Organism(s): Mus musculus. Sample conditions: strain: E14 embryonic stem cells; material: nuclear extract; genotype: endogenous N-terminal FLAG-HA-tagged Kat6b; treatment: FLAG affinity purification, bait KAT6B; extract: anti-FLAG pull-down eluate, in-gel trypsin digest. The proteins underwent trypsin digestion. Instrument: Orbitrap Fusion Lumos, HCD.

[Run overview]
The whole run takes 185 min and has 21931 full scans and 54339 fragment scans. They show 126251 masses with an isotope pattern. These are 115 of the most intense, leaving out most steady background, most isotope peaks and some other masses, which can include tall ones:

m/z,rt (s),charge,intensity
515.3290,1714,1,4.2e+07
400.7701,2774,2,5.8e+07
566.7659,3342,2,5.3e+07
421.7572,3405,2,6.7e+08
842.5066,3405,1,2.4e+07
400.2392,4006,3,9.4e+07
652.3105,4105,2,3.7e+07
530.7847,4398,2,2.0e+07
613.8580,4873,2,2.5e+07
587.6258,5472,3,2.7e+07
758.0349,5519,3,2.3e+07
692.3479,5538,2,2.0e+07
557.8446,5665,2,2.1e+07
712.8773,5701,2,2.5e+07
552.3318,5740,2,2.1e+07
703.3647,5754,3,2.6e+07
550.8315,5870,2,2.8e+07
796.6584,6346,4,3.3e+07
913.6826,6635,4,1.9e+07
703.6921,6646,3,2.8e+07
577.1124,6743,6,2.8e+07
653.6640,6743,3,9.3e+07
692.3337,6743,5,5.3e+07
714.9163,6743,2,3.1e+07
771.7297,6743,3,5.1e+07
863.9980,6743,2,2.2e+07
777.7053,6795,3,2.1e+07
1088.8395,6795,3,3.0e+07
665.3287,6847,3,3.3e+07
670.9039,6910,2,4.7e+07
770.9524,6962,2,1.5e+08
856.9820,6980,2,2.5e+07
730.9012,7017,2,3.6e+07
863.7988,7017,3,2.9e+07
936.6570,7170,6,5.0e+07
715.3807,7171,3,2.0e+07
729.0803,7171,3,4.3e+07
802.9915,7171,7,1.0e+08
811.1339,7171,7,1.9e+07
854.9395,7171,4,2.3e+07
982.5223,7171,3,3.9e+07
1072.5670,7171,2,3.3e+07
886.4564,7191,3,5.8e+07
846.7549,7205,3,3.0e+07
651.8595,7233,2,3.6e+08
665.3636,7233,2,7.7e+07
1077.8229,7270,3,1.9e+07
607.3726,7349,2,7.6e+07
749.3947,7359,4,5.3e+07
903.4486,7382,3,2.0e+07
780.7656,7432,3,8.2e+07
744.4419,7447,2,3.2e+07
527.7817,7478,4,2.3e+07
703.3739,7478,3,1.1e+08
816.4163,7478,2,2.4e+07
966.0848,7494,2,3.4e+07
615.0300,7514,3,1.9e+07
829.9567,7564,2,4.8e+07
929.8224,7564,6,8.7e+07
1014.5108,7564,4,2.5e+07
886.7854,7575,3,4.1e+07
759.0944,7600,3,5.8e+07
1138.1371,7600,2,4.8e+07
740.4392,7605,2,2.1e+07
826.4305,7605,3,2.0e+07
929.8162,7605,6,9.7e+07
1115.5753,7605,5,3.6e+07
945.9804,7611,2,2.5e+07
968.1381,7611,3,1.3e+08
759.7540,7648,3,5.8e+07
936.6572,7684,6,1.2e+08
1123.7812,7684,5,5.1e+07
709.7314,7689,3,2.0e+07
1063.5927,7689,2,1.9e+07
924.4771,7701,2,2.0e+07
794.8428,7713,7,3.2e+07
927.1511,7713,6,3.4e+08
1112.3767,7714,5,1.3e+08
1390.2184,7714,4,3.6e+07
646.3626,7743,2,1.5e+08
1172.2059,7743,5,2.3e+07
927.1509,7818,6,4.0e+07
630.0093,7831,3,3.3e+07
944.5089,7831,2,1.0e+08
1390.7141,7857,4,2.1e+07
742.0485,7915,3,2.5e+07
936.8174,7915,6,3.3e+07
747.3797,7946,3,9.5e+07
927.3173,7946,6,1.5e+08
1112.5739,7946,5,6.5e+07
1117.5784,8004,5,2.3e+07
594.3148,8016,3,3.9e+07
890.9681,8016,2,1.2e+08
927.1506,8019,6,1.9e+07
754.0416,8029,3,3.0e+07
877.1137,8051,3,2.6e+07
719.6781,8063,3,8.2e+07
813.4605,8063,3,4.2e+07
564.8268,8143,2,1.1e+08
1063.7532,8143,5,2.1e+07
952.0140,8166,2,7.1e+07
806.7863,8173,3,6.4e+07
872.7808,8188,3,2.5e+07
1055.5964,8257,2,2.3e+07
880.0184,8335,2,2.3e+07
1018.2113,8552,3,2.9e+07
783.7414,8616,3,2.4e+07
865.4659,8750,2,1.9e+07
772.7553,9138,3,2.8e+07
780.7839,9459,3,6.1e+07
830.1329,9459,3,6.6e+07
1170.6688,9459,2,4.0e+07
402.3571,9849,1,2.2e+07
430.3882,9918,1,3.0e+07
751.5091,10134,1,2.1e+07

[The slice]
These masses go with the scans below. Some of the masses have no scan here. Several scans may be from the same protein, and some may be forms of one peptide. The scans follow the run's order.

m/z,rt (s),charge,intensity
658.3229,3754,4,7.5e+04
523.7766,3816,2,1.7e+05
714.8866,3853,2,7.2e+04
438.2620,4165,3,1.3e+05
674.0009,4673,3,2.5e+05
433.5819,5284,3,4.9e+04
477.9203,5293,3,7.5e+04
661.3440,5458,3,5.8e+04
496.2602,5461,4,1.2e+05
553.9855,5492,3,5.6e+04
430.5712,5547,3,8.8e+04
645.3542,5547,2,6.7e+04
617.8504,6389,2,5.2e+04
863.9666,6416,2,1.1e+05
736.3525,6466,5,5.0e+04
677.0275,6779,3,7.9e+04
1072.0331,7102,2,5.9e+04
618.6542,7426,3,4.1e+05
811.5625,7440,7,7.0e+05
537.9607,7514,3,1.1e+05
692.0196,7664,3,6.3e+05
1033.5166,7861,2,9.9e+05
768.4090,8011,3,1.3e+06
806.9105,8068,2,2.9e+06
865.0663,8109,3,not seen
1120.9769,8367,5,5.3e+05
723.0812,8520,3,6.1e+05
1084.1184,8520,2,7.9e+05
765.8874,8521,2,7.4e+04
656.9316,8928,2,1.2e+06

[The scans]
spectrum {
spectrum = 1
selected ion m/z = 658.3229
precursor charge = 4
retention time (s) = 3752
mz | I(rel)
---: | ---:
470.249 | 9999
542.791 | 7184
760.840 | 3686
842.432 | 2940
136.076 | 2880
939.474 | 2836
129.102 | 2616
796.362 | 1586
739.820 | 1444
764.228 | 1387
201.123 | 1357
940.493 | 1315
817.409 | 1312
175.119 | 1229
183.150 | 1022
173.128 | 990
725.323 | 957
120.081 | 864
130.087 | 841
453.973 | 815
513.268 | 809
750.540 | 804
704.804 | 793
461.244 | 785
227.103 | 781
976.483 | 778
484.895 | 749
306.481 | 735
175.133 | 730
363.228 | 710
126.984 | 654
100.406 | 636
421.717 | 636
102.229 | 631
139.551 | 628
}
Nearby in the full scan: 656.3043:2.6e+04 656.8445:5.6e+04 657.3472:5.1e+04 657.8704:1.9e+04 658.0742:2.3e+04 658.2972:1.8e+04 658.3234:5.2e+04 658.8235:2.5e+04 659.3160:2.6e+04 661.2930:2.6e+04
Putative IDs:
1. LPEGPSIEDHTSEGAAVPPVSSHSTK via the M+1 peak 0.60
2. something else 0.40
Source protein: General transcription factor 3C polypeptide 1 (Gtf3c1, Q8K284), if the peptide is right
Ion assignments: y1-H2O at 129.102; y1-NH3 at 130.087; internal SI-CO at 173.128; a2 at 183.150; internal SI at 201.123; y8^2 at 421.717; y9-H2O^2 at 461.244; y9^2 at 470.249; b14^2 at 725.323; b15^2 at 760.840; b16^2 at 796.362; y8 at 842.432; y9 at 939.474

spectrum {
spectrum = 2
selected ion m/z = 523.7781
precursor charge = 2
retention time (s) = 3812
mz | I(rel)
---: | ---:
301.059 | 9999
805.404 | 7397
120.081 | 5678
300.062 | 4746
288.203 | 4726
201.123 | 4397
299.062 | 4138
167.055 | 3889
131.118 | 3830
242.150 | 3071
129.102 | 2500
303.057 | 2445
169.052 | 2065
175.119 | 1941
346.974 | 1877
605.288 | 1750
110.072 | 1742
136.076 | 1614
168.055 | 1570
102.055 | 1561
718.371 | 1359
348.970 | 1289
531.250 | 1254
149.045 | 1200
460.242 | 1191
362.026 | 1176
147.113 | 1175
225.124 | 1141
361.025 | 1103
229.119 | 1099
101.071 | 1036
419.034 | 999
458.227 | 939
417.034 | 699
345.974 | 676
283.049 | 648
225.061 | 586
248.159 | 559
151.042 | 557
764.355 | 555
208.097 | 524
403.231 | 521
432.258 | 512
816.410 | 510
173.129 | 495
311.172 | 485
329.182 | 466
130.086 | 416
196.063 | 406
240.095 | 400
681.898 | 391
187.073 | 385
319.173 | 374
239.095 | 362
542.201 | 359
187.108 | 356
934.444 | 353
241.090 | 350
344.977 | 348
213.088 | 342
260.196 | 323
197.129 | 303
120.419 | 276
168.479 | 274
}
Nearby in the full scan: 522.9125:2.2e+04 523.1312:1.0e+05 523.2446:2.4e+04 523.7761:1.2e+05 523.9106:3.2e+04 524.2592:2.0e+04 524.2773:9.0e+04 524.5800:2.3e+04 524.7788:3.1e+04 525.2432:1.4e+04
Putative IDs:
1. LQSLSDDLR 0.99
Source protein: Leucine-rich repeat-containing protein 40 (Lrrc40, Q9CRC8)
Ion assignments: imm. Q at 101.071; y1 at 175.119; b2-NH3 at 225.124; b2 at 242.150; y2 at 288.203; b3-H2O at 311.172; b3 at 329.182; y3 at 403.231; y8-H2O^2 at 458.227; y5 at 605.288; y6 at 718.371; y7 at 805.404

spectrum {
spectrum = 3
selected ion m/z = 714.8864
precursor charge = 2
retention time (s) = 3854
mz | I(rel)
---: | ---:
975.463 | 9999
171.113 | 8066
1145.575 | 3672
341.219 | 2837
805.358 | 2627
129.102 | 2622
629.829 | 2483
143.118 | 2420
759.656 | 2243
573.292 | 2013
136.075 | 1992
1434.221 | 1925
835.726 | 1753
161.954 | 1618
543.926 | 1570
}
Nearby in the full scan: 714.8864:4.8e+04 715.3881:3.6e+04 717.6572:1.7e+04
Putative IDs:
1. AVIGIGIEEEDRK 0.90
Source protein: Pre-mRNA-processing factor 6 (Prpf6, Q91YR7)
Ion assignments: y1-H2O at 129.102; a2 at 143.118; b2 at 171.113; b4 at 341.219; y10^2 at 573.292; y11^2 at 629.829; y6 at 805.358; y8 at 975.463; y10 at 1145.575

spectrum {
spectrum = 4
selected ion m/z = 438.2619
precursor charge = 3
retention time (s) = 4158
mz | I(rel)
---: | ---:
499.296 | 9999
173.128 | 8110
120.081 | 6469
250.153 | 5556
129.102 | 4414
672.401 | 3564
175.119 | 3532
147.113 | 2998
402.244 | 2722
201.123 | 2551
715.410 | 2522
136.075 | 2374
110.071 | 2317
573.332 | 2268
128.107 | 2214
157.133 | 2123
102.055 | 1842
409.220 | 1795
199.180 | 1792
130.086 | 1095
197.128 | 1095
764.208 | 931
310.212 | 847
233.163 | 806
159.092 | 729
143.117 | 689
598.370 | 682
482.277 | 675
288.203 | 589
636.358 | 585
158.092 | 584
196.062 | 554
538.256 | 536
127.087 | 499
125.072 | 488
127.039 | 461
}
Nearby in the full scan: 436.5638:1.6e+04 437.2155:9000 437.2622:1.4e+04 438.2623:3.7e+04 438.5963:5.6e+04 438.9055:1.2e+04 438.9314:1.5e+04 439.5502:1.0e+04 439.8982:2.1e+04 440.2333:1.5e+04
Putative IDs:
1. NYKPVIVPGLGR 0.90
Source protein: General transcription factor 3C polypeptide 1 (Gtf3c1, Q8K284)
Ion assignments: imm. Y at 136.075; y1-NH3 at 158.092; y1 at 175.119; y5^2 at 250.153; internal PVI at 310.212; y4 at 402.244; y5-NH3 at 482.277; y5 at 499.296; y6 at 598.370; b6 at 715.410

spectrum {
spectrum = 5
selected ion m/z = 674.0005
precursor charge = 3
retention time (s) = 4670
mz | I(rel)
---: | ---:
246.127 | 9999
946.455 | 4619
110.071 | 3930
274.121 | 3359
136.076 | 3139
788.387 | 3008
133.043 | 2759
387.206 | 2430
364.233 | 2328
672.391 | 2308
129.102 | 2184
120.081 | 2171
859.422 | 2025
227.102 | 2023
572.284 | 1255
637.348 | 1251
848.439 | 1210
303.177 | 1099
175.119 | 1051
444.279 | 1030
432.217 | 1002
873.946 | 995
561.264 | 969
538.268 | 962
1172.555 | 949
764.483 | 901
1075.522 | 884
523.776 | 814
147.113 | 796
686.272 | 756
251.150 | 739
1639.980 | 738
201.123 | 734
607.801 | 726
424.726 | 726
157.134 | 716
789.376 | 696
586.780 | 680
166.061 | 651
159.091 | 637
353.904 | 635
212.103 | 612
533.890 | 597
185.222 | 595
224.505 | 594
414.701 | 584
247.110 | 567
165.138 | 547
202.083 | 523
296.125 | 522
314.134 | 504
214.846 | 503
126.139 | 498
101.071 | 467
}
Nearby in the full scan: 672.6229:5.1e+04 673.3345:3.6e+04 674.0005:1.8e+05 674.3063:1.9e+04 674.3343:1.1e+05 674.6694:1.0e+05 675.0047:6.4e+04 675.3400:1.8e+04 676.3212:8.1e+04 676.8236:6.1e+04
Putative IDs:
1. C(+57.02)LLIHPNPESALNEEAGR 0.99
Source protein: Ubiquitin-conjugating enzyme E2 S (Ube2s, Q921J4)
Ion assignments: imm. H at 110.071; a1 at 133.043; y1 at 175.119; internal PN at 212.103; internal PE at 227.102; a2 at 246.127; internal IH at 251.150; b2 at 274.121; internal PES-H2O at 296.125; y3 at 303.177; internal PES at 314.134; internal LIH at 364.233; b3 at 387.206; b7^2 at 424.726; y4 at 432.217; y5 at 561.264; b10-H2O^2 at 572.284; y11^2 at 586.780; b11-H2O^2 at 607.801; b5 at 637.348; y7 at 788.387; b7 at 848.439; y8 at 859.422; y16^2 at 873.946; y9 at 946.455; y11 at 1172.555

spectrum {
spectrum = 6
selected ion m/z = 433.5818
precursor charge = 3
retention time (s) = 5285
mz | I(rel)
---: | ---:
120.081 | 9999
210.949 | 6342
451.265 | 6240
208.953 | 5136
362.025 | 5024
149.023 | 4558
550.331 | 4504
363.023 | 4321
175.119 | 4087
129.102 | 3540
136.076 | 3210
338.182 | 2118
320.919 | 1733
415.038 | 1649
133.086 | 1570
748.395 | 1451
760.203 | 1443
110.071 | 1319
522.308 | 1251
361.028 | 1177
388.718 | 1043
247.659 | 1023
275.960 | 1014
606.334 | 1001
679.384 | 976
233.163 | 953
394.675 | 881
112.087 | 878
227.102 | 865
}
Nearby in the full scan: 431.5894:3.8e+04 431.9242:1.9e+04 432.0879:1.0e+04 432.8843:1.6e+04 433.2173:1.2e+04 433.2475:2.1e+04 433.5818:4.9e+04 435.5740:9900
Putative IDs:
1. FKVFPEVLYR via the M+1 peak 0.99
Source protein: Leucine-rich repeat-containing protein 40 (Lrrc40, Q9CRC8)
Ion assignments: imm. R-NH3 at 112.087; imm. F at 120.081; imm. Y at 136.076; y1 at 175.119; internal PE at 227.102; y2 at 338.182; y6^2 at 388.718; y3 at 451.265; b4 at 522.308; y4 at 550.331; y5 at 679.384; b6 at 748.395

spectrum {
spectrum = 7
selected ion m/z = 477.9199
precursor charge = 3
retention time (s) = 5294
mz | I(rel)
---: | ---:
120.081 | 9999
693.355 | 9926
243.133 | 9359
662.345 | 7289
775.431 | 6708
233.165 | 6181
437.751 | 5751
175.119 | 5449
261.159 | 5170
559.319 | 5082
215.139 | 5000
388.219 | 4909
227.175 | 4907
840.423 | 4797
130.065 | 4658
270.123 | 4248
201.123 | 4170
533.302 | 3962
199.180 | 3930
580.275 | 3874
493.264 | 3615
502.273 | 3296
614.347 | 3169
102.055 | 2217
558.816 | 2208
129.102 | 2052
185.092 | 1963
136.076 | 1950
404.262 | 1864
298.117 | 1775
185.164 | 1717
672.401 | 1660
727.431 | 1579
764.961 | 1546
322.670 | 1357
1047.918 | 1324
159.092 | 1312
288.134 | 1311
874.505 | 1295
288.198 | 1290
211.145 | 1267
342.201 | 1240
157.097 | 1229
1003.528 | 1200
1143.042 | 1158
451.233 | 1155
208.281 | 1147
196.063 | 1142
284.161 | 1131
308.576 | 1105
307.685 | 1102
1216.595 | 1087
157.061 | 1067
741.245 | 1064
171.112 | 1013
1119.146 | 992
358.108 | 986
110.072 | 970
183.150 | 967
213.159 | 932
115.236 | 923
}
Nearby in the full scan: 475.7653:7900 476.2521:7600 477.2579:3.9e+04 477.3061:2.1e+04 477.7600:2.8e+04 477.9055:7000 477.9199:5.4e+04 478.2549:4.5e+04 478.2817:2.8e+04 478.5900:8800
Putative IDs:
1. EWLEVLEETKR 0.99
Source protein: Exocyst complex component 8 (Exoc8, Q6PGF7)
Ion assignments: a1 at 102.055; imm. W at 159.092; y1 at 175.119; a2 at 288.134; b2-H2O at 298.117; y5-H2O^2 at 322.670; internal LEV at 342.201; y6^2 at 388.219; y3 at 404.262; y7^2 at 437.751; y8-H2O^2 at 493.264; y8^2 at 502.273; y4 at 533.302; y9^2 at 558.816; y5 at 662.345; y6 at 775.431; y7 at 874.505; y8 at 1003.528

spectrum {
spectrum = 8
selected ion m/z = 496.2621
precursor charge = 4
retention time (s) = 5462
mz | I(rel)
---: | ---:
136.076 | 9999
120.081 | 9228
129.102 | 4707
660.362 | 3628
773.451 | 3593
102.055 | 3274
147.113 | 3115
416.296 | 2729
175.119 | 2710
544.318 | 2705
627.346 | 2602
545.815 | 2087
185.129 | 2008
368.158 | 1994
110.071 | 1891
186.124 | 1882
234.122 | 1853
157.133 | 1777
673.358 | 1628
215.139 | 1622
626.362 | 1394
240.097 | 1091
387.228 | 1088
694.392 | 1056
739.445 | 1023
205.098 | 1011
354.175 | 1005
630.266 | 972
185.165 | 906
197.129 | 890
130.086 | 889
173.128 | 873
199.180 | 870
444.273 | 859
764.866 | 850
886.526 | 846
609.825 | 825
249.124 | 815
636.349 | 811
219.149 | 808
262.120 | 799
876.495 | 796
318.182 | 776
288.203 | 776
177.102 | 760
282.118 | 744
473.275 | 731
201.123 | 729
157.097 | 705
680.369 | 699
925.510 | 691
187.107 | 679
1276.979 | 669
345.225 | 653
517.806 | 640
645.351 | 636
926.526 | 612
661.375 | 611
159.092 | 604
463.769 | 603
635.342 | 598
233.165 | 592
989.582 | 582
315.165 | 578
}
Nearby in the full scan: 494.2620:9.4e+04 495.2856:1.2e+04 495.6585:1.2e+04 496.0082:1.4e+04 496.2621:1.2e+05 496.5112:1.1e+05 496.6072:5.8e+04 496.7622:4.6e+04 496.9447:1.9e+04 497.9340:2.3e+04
Putative IDs:
1. GKEEEGVYGFLIEDIRK 0.99
Source protein: G2/M phase-specific E3 ubiquitin-protein ligase (G2e3, Q5RJY2)
Ion assignments: imm. E at 102.055; imm. F at 120.081; y1-H2O at 129.102; y1-NH3 at 130.086; imm. Y at 136.076; y1 at 147.113; internal GV at 157.097; internal GF-CO at 177.102; b2 at 186.124; internal GF at 205.098; b3 at 315.165; internal GFL at 318.182; internal YGF at 368.158; y6^2 at 387.228; y3 at 416.296; y9^2 at 545.815; y10^2 at 627.346; b6 at 630.266; y5 at 660.362; y6 at 773.451; y7 at 886.526

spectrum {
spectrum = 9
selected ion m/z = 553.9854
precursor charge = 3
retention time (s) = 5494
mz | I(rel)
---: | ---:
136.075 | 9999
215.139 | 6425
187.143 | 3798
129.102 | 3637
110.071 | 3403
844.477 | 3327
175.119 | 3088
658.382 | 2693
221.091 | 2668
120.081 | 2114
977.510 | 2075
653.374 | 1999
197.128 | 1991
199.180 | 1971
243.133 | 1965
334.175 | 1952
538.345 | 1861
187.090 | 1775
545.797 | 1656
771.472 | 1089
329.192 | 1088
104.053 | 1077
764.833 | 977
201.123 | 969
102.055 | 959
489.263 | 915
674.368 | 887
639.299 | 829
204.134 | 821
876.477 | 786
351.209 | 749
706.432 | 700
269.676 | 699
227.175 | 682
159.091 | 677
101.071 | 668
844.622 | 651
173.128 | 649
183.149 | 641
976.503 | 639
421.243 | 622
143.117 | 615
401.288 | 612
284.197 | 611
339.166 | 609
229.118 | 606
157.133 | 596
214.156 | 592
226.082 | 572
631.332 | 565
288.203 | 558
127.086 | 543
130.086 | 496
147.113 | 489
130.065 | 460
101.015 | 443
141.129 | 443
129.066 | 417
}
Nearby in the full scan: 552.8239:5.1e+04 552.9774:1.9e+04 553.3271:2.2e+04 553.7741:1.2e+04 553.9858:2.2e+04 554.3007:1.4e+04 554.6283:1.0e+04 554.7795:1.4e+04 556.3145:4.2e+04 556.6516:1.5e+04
Putative IDs:
1. EILTLITNAAYKPGR 0.90
Source protein: Scm-like with four MBT domains protein 2 (Sfmbt2, Q5DTW2)
Ion assignments: a1 at 102.055; imm. Y at 136.075; y1 at 175.119; a2 at 215.139; b2 at 243.133; y3 at 329.192; y9^2 at 489.263; y10^2 at 545.797; y6-NH3 at 674.368; y8 at 876.477; y9 at 977.510

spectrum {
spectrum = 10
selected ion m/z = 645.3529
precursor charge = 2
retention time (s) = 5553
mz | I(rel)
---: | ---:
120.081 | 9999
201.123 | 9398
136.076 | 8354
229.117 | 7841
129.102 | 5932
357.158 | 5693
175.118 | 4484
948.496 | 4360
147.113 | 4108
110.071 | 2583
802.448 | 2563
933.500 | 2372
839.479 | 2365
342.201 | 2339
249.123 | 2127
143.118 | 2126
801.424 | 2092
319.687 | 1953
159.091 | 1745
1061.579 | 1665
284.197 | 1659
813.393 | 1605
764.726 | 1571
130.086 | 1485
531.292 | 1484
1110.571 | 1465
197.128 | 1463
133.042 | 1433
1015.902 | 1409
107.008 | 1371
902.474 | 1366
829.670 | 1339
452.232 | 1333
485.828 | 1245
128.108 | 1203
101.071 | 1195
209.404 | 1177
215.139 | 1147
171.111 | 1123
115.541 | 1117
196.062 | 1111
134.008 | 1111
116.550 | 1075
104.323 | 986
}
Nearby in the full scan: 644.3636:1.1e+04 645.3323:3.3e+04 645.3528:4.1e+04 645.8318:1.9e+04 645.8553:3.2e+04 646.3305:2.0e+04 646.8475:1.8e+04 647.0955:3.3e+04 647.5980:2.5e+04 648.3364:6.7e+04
Putative IDs:
1. DILFYHVINR 0.99
Source protein: G2/M phase-specific E3 ubiquitin-protein ligase (G2e3, Q5RJY2)
Ion assignments: imm. H at 110.071; imm. F at 120.081; imm. Y at 136.076; y1 at 175.118; a2 at 201.123; b2 at 229.117; y5^2 at 319.687; b3 at 342.201; y8^2 at 531.292; y6 at 801.424; y7 at 948.496; y8 at 1061.579

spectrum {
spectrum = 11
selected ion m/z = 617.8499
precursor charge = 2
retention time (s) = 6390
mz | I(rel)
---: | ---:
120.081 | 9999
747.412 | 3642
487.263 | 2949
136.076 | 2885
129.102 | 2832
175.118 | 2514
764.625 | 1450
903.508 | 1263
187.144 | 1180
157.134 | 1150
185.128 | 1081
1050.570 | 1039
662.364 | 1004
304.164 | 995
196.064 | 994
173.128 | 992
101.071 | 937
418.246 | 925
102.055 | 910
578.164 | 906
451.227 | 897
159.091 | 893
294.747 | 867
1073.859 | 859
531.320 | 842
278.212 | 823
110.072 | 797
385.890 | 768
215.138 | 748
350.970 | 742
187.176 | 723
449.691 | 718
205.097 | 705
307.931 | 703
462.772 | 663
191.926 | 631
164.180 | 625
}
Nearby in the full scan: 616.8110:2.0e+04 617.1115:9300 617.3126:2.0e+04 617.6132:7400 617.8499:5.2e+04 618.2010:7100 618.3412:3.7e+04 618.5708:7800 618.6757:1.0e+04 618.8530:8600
Putative IDs:
1. ALFGVFIPSQR 0.99
Source protein: DNA polymerase epsilon catalytic subunit A (Pole, Q9WVF7)
Ion assignments: imm. Q at 101.071; imm. F at 120.081; a2 at 157.134; y1 at 175.118; b2 at 185.128; internal FG at 205.097; internal FGV at 304.164; y4 at 487.263; y6 at 747.412; y8 at 903.508; y9 at 1050.570

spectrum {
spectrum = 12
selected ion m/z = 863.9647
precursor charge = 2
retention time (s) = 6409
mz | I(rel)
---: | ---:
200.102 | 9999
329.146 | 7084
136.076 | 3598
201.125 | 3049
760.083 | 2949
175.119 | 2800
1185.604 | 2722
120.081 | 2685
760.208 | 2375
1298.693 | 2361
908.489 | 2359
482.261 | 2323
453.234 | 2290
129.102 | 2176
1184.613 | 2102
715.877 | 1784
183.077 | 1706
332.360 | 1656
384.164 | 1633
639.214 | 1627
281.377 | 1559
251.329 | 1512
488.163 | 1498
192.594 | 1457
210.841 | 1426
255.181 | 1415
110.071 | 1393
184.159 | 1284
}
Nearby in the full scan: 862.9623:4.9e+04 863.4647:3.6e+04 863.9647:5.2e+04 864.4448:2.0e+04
Putative IDs: no peptide assigned

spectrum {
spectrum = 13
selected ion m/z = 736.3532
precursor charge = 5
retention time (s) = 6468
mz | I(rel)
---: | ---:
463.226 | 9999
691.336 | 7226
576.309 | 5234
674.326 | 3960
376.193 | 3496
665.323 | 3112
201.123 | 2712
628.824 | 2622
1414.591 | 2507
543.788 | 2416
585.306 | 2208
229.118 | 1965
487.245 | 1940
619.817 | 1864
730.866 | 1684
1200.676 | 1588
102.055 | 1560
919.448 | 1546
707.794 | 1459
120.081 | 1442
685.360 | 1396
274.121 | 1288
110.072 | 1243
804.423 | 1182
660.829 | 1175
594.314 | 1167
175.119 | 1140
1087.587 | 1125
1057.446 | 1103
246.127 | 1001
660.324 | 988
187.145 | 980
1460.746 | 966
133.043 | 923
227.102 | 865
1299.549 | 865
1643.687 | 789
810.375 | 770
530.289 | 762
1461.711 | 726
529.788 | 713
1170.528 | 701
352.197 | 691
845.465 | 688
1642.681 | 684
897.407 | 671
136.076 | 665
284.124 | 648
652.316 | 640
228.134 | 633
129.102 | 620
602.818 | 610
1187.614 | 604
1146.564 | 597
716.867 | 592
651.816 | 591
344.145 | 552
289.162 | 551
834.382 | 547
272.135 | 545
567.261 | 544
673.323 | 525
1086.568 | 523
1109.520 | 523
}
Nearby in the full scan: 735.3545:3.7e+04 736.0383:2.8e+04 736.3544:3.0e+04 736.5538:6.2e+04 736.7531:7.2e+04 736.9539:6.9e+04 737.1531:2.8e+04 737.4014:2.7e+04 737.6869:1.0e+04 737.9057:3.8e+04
Putative IDs:
1. TLHLQHNELTC(+57.02)IPEGFEHLSC(+57.02)LEDLDLSSNR 0.90
Source protein: Leucine-rich repeat-containing protein 40 (Lrrc40, Q9CRC8)
Ion assignments: imm. E at 102.055; imm. H at 110.072; imm. F at 120.081; imm. C(cam) at 133.043; y1 at 175.119; a2 at 187.145; internal LS at 201.123; internal PE at 227.102; internal DL at 229.118; internal C(+57.02)I-CO at 246.127; y2-NH3 at 272.135; internal C(+57.02)I at 274.121; internal PEG at 284.124; y2 at 289.162; internal DLD at 344.145; b3 at 352.197; y3 at 376.193; y4 at 463.226; b8^2 at 487.245; b9^2 at 543.788; y5 at 576.309; b10-H2O^2 at 585.306; b10^2 at 594.314; b11-H2O^2 at 665.323; y6-H2O at 673.323; b11^2 at 674.326; y6 at 691.336; b12^2 at 730.866; y7 at 804.423; y8 at 919.448; b9 at 1086.568; b10 at 1187.614

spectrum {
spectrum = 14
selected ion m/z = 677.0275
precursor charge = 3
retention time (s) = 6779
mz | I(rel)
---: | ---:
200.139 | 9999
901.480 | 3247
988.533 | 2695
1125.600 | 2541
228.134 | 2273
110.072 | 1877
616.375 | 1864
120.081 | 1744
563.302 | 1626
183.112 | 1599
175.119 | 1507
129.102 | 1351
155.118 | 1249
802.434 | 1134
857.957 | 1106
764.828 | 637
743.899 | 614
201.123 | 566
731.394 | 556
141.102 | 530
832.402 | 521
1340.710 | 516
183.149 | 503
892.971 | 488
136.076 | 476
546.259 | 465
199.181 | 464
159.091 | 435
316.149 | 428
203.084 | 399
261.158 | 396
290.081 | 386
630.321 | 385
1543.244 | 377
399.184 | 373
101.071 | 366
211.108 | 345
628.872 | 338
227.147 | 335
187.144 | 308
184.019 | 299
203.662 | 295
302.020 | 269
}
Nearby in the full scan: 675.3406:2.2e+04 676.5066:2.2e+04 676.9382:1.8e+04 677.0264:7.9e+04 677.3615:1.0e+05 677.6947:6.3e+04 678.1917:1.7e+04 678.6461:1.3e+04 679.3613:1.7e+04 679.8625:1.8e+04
Putative IDs:
1. NLSDLFTIHSVADVQTLR 0.99
Source protein: G2/M phase-specific E3 ubiquitin-protein ligase (G2e3, Q5RJY2)
Ion assignments: imm. Q at 101.071; imm. H at 110.072; imm. F at 120.081; y1 at 175.119; internal LS-H2O at 183.112; a2 at 200.139; internal LS at 201.123; b2-NH3 at 211.108; b2 at 228.134; internal LF at 261.158; internal LSD at 316.149; y10^2 at 563.302; y5 at 616.375; y6 at 731.394; y13^2 at 743.899; y7 at 802.434; y15^2 at 857.957; y16-NH3^2 at 892.971; y16^2 at 901.480; y9 at 988.533; y10 at 1125.600

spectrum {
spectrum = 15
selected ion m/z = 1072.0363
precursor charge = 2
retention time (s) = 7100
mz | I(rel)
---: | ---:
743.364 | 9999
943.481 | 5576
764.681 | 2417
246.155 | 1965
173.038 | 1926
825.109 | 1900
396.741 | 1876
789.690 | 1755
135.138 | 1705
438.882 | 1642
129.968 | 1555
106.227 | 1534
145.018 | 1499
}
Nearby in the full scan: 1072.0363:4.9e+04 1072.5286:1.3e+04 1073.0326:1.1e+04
Putative IDs:
1. LAEVTEEEWLSIPEVGDAR 0.60
2. something else 0.40
Source protein: Pre-mRNA-processing factor 6 (Prpf6, Q91YR7), if the peptide is right
Ion assignments: y2 at 246.155; y7 at 743.364; y9 at 943.481

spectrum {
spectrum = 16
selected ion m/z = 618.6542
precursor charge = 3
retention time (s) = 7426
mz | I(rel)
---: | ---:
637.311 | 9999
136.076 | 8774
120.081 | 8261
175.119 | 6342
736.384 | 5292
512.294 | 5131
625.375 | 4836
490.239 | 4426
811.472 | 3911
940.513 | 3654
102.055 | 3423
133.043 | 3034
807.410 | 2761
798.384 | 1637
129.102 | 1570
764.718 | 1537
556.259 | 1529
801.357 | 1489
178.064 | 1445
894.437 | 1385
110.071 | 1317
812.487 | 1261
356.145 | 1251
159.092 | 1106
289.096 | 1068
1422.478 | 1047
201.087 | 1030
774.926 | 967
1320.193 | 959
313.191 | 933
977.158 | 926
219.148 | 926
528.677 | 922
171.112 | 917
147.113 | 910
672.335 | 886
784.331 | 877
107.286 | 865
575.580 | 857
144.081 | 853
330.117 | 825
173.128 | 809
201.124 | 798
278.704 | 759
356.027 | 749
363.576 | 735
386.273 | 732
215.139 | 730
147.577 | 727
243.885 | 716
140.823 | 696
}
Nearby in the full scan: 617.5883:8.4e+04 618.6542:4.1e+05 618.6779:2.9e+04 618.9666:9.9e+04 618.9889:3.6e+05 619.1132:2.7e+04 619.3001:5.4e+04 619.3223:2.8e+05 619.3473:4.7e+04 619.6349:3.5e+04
Putative IDs:
1. C(+57.02)QQALAELESVLSHLR 0.90
Source protein: MAD2L1-binding protein (Mad2l1bp, Q9DCX1)
Ion assignments: imm. E at 102.055; imm. H at 110.071; a1 at 133.043; y1 at 175.119; b2 at 289.096; y5^2 at 313.191; y4 at 512.294; y5 at 625.375; y14-NH3^2 at 774.926; b7-NH3 at 784.331; b7 at 801.357; y7 at 811.472; y8 at 940.513

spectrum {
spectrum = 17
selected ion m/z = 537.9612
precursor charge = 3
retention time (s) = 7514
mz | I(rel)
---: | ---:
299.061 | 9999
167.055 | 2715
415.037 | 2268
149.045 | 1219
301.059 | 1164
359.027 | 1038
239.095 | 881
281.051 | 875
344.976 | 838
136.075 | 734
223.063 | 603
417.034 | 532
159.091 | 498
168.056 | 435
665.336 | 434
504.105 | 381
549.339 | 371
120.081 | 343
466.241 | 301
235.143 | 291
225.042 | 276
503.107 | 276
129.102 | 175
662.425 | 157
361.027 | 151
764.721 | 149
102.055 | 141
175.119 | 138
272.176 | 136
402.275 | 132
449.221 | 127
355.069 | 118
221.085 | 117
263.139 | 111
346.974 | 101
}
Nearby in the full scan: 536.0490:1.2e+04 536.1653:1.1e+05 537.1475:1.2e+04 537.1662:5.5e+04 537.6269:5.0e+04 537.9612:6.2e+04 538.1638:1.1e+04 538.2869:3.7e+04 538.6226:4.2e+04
Putative IDs:
1. KKPETPDSLESKPR 0.70
2. VYWIATVIQAAGYR via the M+1 peak 0.15
3. something else 0.15
More than one peptide fits the precursor and some of the fragments.
Source protein: Tubby-related protein 1 (Tulp1, Q9Z273), if the peptide is right
Ion assignments for the first candidate: imm. E at 102.055; b2^2 at 129.102; y1 at 175.119; y4-H2O^2 at 235.143; y2 at 272.176; y8^2 at 466.241

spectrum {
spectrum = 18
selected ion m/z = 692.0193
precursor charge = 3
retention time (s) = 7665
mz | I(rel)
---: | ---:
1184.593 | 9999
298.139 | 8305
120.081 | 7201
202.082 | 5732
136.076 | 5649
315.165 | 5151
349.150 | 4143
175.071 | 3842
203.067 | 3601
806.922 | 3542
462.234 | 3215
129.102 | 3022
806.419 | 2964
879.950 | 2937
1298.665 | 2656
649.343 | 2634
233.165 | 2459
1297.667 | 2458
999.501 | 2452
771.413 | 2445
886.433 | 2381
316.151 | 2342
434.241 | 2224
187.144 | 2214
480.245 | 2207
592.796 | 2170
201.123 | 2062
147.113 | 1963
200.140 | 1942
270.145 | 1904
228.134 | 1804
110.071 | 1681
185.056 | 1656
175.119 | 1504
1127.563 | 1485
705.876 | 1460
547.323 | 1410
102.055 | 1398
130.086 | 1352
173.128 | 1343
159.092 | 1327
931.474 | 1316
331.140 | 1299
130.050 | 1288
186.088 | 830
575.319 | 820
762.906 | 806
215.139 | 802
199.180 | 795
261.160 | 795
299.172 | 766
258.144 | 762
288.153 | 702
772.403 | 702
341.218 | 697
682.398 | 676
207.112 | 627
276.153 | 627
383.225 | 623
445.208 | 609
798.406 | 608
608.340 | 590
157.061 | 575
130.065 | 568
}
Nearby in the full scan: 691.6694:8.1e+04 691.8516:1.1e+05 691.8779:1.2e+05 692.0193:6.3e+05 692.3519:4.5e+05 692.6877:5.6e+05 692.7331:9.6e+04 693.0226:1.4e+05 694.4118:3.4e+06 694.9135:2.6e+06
Putative IDs:
1. DSIFSNLIGQLDYKGFEK 0.99
Source protein: Trifunctional enzyme subunit alpha, mitochondrial (Hadha, Q8BMS1)
Ion assignments: imm. E at 102.055; imm. F at 120.081; y1-H2O at 129.102; y1-NH3 at 130.086; imm. Y at 136.076; y1 at 147.113; internal SI-CO at 173.128; a2 at 175.071; b2-H2O at 185.056; internal GQ at 186.088; internal NL-CO at 200.140; internal SI at 201.123; internal SN at 202.082; b2 at 203.067; internal NL at 228.134; internal IF-CO at 233.165; y2-H2O at 258.144; internal IF at 261.160; y2 at 276.153; a3 at 288.153; b3-H2O at 298.139; internal IGQ at 299.172; internal SNL at 315.165; b3 at 316.151; internal FSN-H2O at 331.140; internal NLI at 341.218; internal FSN at 349.150; b4-H2O at 445.208; y4-H2O at 462.234; y4 at 480.245; y10^2 at 592.796; y5 at 608.340; y11^2 at 649.343; y12^2 at 705.876; y13^2 at 762.906; y6 at 771.413; y14^2 at 806.419; y14^2 isotope at 806.922; y15^2 at 879.950; y7 at 886.433; y8 at 999.501; y9 at 1127.563; y10 at 1184.593; y11 at 1297.667; y11 isotope at 1298.665

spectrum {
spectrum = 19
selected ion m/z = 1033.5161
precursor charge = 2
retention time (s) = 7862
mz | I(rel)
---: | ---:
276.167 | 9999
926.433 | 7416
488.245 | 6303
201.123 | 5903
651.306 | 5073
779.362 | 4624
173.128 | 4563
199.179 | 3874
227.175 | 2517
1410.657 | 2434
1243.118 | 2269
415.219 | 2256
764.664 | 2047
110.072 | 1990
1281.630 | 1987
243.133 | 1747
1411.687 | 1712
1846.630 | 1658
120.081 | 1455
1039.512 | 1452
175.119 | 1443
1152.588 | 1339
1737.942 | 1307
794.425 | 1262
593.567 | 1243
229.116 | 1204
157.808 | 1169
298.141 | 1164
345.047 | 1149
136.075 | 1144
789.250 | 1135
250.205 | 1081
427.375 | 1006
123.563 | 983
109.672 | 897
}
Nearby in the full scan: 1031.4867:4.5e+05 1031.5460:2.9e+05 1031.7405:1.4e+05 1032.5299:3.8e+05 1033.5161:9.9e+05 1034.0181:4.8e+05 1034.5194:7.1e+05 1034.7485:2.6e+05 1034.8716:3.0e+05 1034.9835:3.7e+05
Putative IDs:
1. SLVDLQEELLFQYPDTR 0.90
Source protein: Protein AATF (Aatf, Q9JKX4)
Ion assignments: imm. F at 120.081; imm. Y at 136.075; a2 at 173.128; y1 at 175.119; internal LL-CO at 199.179; b2 at 201.123; internal LL at 227.175; internal DL at 229.116; internal EL at 243.133; y2 at 276.167; b4 at 415.219; y4 at 488.245; y5 at 651.306; y6 at 779.362; y7 at 926.433; y8 at 1039.512; y9 at 1152.588; y10 at 1281.630

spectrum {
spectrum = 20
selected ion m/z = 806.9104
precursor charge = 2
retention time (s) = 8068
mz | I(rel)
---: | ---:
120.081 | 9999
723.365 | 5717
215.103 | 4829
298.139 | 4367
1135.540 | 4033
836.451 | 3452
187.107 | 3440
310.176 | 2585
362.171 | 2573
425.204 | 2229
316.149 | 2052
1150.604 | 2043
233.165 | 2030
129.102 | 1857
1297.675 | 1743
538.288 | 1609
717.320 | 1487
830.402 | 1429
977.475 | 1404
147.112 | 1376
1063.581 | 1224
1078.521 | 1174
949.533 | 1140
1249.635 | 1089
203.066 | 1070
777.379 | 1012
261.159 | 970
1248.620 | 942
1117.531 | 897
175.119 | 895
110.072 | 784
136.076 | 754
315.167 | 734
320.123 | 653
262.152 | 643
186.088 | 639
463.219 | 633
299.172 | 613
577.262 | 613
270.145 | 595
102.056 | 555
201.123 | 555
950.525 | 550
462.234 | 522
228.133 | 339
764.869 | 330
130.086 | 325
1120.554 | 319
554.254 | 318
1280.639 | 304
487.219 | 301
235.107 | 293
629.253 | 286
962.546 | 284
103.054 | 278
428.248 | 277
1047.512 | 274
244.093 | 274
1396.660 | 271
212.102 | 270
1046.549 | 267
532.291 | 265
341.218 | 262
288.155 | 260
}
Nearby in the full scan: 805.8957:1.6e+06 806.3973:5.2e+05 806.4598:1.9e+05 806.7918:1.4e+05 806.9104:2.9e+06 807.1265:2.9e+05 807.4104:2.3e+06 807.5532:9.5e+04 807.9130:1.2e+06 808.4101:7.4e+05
Compared with scan 18, the neutral mass is about 461.23 Da lighter. The peaks in common include scan 18's b2, b3 and y1. Moved by the same mass, divided by the ion's charge: that scan's y6 to 310.176 (y2 here), y7 to 425.204 (y3 here), y10 to 723.365 (y6 here), y11 to 836.451 (y7 here), y13^2 to 532.291 (y9^2 here).
Putative IDs:
1. DSIFSNLIGQLDYK 0.99
Source protein: Trifunctional enzyme subunit alpha, mitochondrial (Hadha, Q8BMS1)
Ion assignments: imm. F at 120.081; y1-H2O at 129.102; y1-NH3 at 130.086; imm. Y at 136.076; y1 at 147.112; internal GQ at 186.088; internal SI at 201.123; b2 at 203.066; internal NL at 228.133; internal IF-CO at 233.165; internal FS at 235.107; internal IF at 261.159; a3 at 288.155; b3-H2O at 298.139; internal IGQ at 299.172; y2 at 310.176; internal SNL at 315.167; b3 at 316.149; internal NLI at 341.218; y3 at 425.204; internal SNLI at 428.248; internal IFSN at 462.234; b4 at 463.219; y9^2 at 532.291; y4 at 538.288; y6 at 723.365; b7 at 777.379; y7 at 836.451; y8 at 949.533; y9-NH3 at 1046.549; y9 at 1063.581; y10 at 1150.604; y11-NH3 at 1280.639; y11 at 1297.675
Apparently also in the isolation window: DVFLGTFLYEYSR, charge 2, m/z 805.40; its peaks: y1 at 175.119; b2 at 215.103; y2 at 262.152; b3 at 362.171; y4 at 554.254; y5 at 717.320; y6 at 830.402; y7 at 977.475; y8 at 1078.521; y9 at 1135.540; y10 at 1248.620

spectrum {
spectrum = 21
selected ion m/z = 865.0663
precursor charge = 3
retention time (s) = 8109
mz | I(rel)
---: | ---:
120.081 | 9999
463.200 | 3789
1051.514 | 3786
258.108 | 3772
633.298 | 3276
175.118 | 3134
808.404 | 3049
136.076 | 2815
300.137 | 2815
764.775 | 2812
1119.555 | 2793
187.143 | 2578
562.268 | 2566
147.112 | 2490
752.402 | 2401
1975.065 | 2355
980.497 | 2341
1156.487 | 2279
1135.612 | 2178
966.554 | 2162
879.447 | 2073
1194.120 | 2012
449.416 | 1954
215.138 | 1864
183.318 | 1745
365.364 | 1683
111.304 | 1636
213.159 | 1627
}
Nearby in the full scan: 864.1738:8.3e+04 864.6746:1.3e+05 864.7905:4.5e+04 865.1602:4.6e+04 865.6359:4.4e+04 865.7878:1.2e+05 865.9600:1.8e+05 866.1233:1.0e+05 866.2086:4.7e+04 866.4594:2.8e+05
Putative IDs: no confident match

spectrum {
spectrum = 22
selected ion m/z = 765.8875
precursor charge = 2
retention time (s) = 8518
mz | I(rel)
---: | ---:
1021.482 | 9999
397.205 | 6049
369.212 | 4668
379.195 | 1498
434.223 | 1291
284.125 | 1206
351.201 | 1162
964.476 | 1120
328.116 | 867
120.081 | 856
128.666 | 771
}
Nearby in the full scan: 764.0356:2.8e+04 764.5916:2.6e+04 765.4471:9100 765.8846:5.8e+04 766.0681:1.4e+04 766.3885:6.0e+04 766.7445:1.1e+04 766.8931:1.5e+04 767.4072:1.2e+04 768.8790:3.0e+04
Putative IDs:
1. (-17.03)-QATLIPDDLFDATK 0.90
Source protein: Leucine-rich repeat-containing protein 40 (Lrrc40, Q9CRC8)
Ion assignments: imm. F at 120.081; b3 at 284.125; internal PDD at 328.116; a4 at 369.212; b4-H2O at 379.195; b4 at 397.205; y4 at 434.223; y9 at 1021.482

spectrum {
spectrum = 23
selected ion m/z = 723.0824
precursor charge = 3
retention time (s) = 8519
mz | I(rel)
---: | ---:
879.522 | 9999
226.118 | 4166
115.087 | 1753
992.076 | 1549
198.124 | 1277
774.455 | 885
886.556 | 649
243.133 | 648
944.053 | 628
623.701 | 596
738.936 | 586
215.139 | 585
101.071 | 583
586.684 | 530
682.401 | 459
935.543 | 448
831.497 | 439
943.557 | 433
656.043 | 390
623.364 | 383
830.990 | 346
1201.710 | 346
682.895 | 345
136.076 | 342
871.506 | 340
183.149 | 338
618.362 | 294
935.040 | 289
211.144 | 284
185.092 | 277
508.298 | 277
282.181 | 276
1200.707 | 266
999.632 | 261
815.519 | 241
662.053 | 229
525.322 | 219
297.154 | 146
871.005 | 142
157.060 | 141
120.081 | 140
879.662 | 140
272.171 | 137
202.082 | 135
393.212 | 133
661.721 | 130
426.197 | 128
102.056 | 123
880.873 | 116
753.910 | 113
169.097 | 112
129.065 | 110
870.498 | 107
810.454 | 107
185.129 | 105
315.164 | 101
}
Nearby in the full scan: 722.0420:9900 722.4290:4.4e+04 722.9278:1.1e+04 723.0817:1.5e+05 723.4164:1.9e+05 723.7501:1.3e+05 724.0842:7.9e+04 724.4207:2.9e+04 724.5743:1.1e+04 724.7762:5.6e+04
Putative IDs:
1. (+42.01)-AAPQPLALQLEQLLNPRPR 0.99
Source protein: Protein AATF (Aatf, Q9JKX4)
Ion assignments: imm. Q at 101.071; imm. E at 102.056; internal AP at 169.097; internal PL-CO at 183.149; b2 at 185.092; internal LA at 185.129; internal PQ-CO at 198.124; internal PL at 211.144; internal LE-CO at 215.139; internal PQ at 226.118; internal LE at 243.133; y2 at 272.171; internal PLA at 282.181; internal APQ at 297.154; y4-NH3 at 508.298; y4 at 525.322; y10^2 at 618.362; y17^3 at 661.721; y17^3 isotope at 662.053; y12^2 at 738.936; y13^2 at 774.455; y14^2 at 830.990; y14^2 isotope at 831.497; y15-NH3^2 at 871.005; y15^2 at 879.522; y16-NH3^2 at 935.040; y16-NH3^2 isotope at 935.543; y16^2 at 943.557; y16^2 isotope at 944.053; y17^2 at 992.076

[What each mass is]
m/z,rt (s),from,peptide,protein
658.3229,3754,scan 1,LPEGPSIEDHTSEGAAVPPVSSHSTK via the M+1 peak (uncertain),"Gtf3c1, if the peptide is right"
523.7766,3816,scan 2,LQSLSDDLR,Lrrc40
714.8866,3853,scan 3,AVIGIGIEEEDRK,Prpf6
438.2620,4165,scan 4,NYKPVIVPGLGR,Gtf3c1
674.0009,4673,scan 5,C(+57.02)LLIHPNPESALNEEAGR,Ube2s
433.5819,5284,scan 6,FKVFPEVLYR via the M+1 peak,Lrrc40
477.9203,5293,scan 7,EWLEVLEETKR,Exoc8
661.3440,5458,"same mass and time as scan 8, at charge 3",GKEEEGVYGFLIEDIRK,G2e3
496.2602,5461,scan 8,GKEEEGVYGFLIEDIRK,G2e3
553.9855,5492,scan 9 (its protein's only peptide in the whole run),EILTLITNAAYKPGR,Sfmbt2 (rests on one peptide)
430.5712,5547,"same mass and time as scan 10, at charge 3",DILFYHVINR,G2e3
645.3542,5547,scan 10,DILFYHVINR,G2e3
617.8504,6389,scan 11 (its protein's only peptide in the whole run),ALFGVFIPSQR,Pole (rests on one peptide)
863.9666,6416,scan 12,unknown,-
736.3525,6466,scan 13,TLHLQHNELTC(+57.02)IPEGFEHLSC(+57.02)LEDLDLSSNR,Lrrc40
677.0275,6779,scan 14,NLSDLFTIHSVADVQTLR,G2e3
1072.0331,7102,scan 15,LAEVTEEEWLSIPEVGDAR (uncertain),"Prpf6, if the peptide is right"
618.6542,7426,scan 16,C(+57.02)QQALAELESVLSHLR,Mad2l1bp
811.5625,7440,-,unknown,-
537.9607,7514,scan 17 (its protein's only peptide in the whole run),KKPETPDSLESKPR (uncertain),"Tulp1, if the peptide is right (rests on one peptide)"
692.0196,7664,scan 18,DSIFSNLIGQLDYKGFEK,Hadha
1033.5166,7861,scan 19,SLVDLQEELLFQYPDTR,Aatf
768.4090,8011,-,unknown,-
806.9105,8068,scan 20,DSIFSNLIGQLDYK,Hadha
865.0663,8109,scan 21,unknown,-
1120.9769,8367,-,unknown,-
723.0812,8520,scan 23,(+42.01)-AAPQPLALQLEQLLNPRPR,Aatf
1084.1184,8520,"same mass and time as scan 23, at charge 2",(+42.01)-AAPQPLALQLEQLLNPRPR,Aatf
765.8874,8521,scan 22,(-17.03)-QATLIPDDLFDATK,Lrrc40
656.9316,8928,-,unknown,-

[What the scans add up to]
- Scans 2, 6, 13 and 22: 4 peptides of Leucine-rich repeat-containing protein 40 (Lrrc40, Q9CRC8). These scans cover residues 94-102, 155-185, 410-423 and 507-516 of its 602 residues.
- Scans 8, 10 and 14: 3 peptides of G2/M phase-specific E3 ubiquitin-protein ligase (G2e3, Q5RJY2). These scans cover residues 55-71, 540-549 and 592-609 of its 716 residues.
- Scans 18 and 20: 2 peptides of Trifunctional enzyme subunit alpha, mitochondrial (Hadha, Q8BMS1). These scans cover residues 423-440 of its 763 residues.
- Scans 19 and 23: 2 peptides of Protein AATF (Aatf, Q9JKX4). These scans cover residues 2-20 and 255-271 of its 526 residues.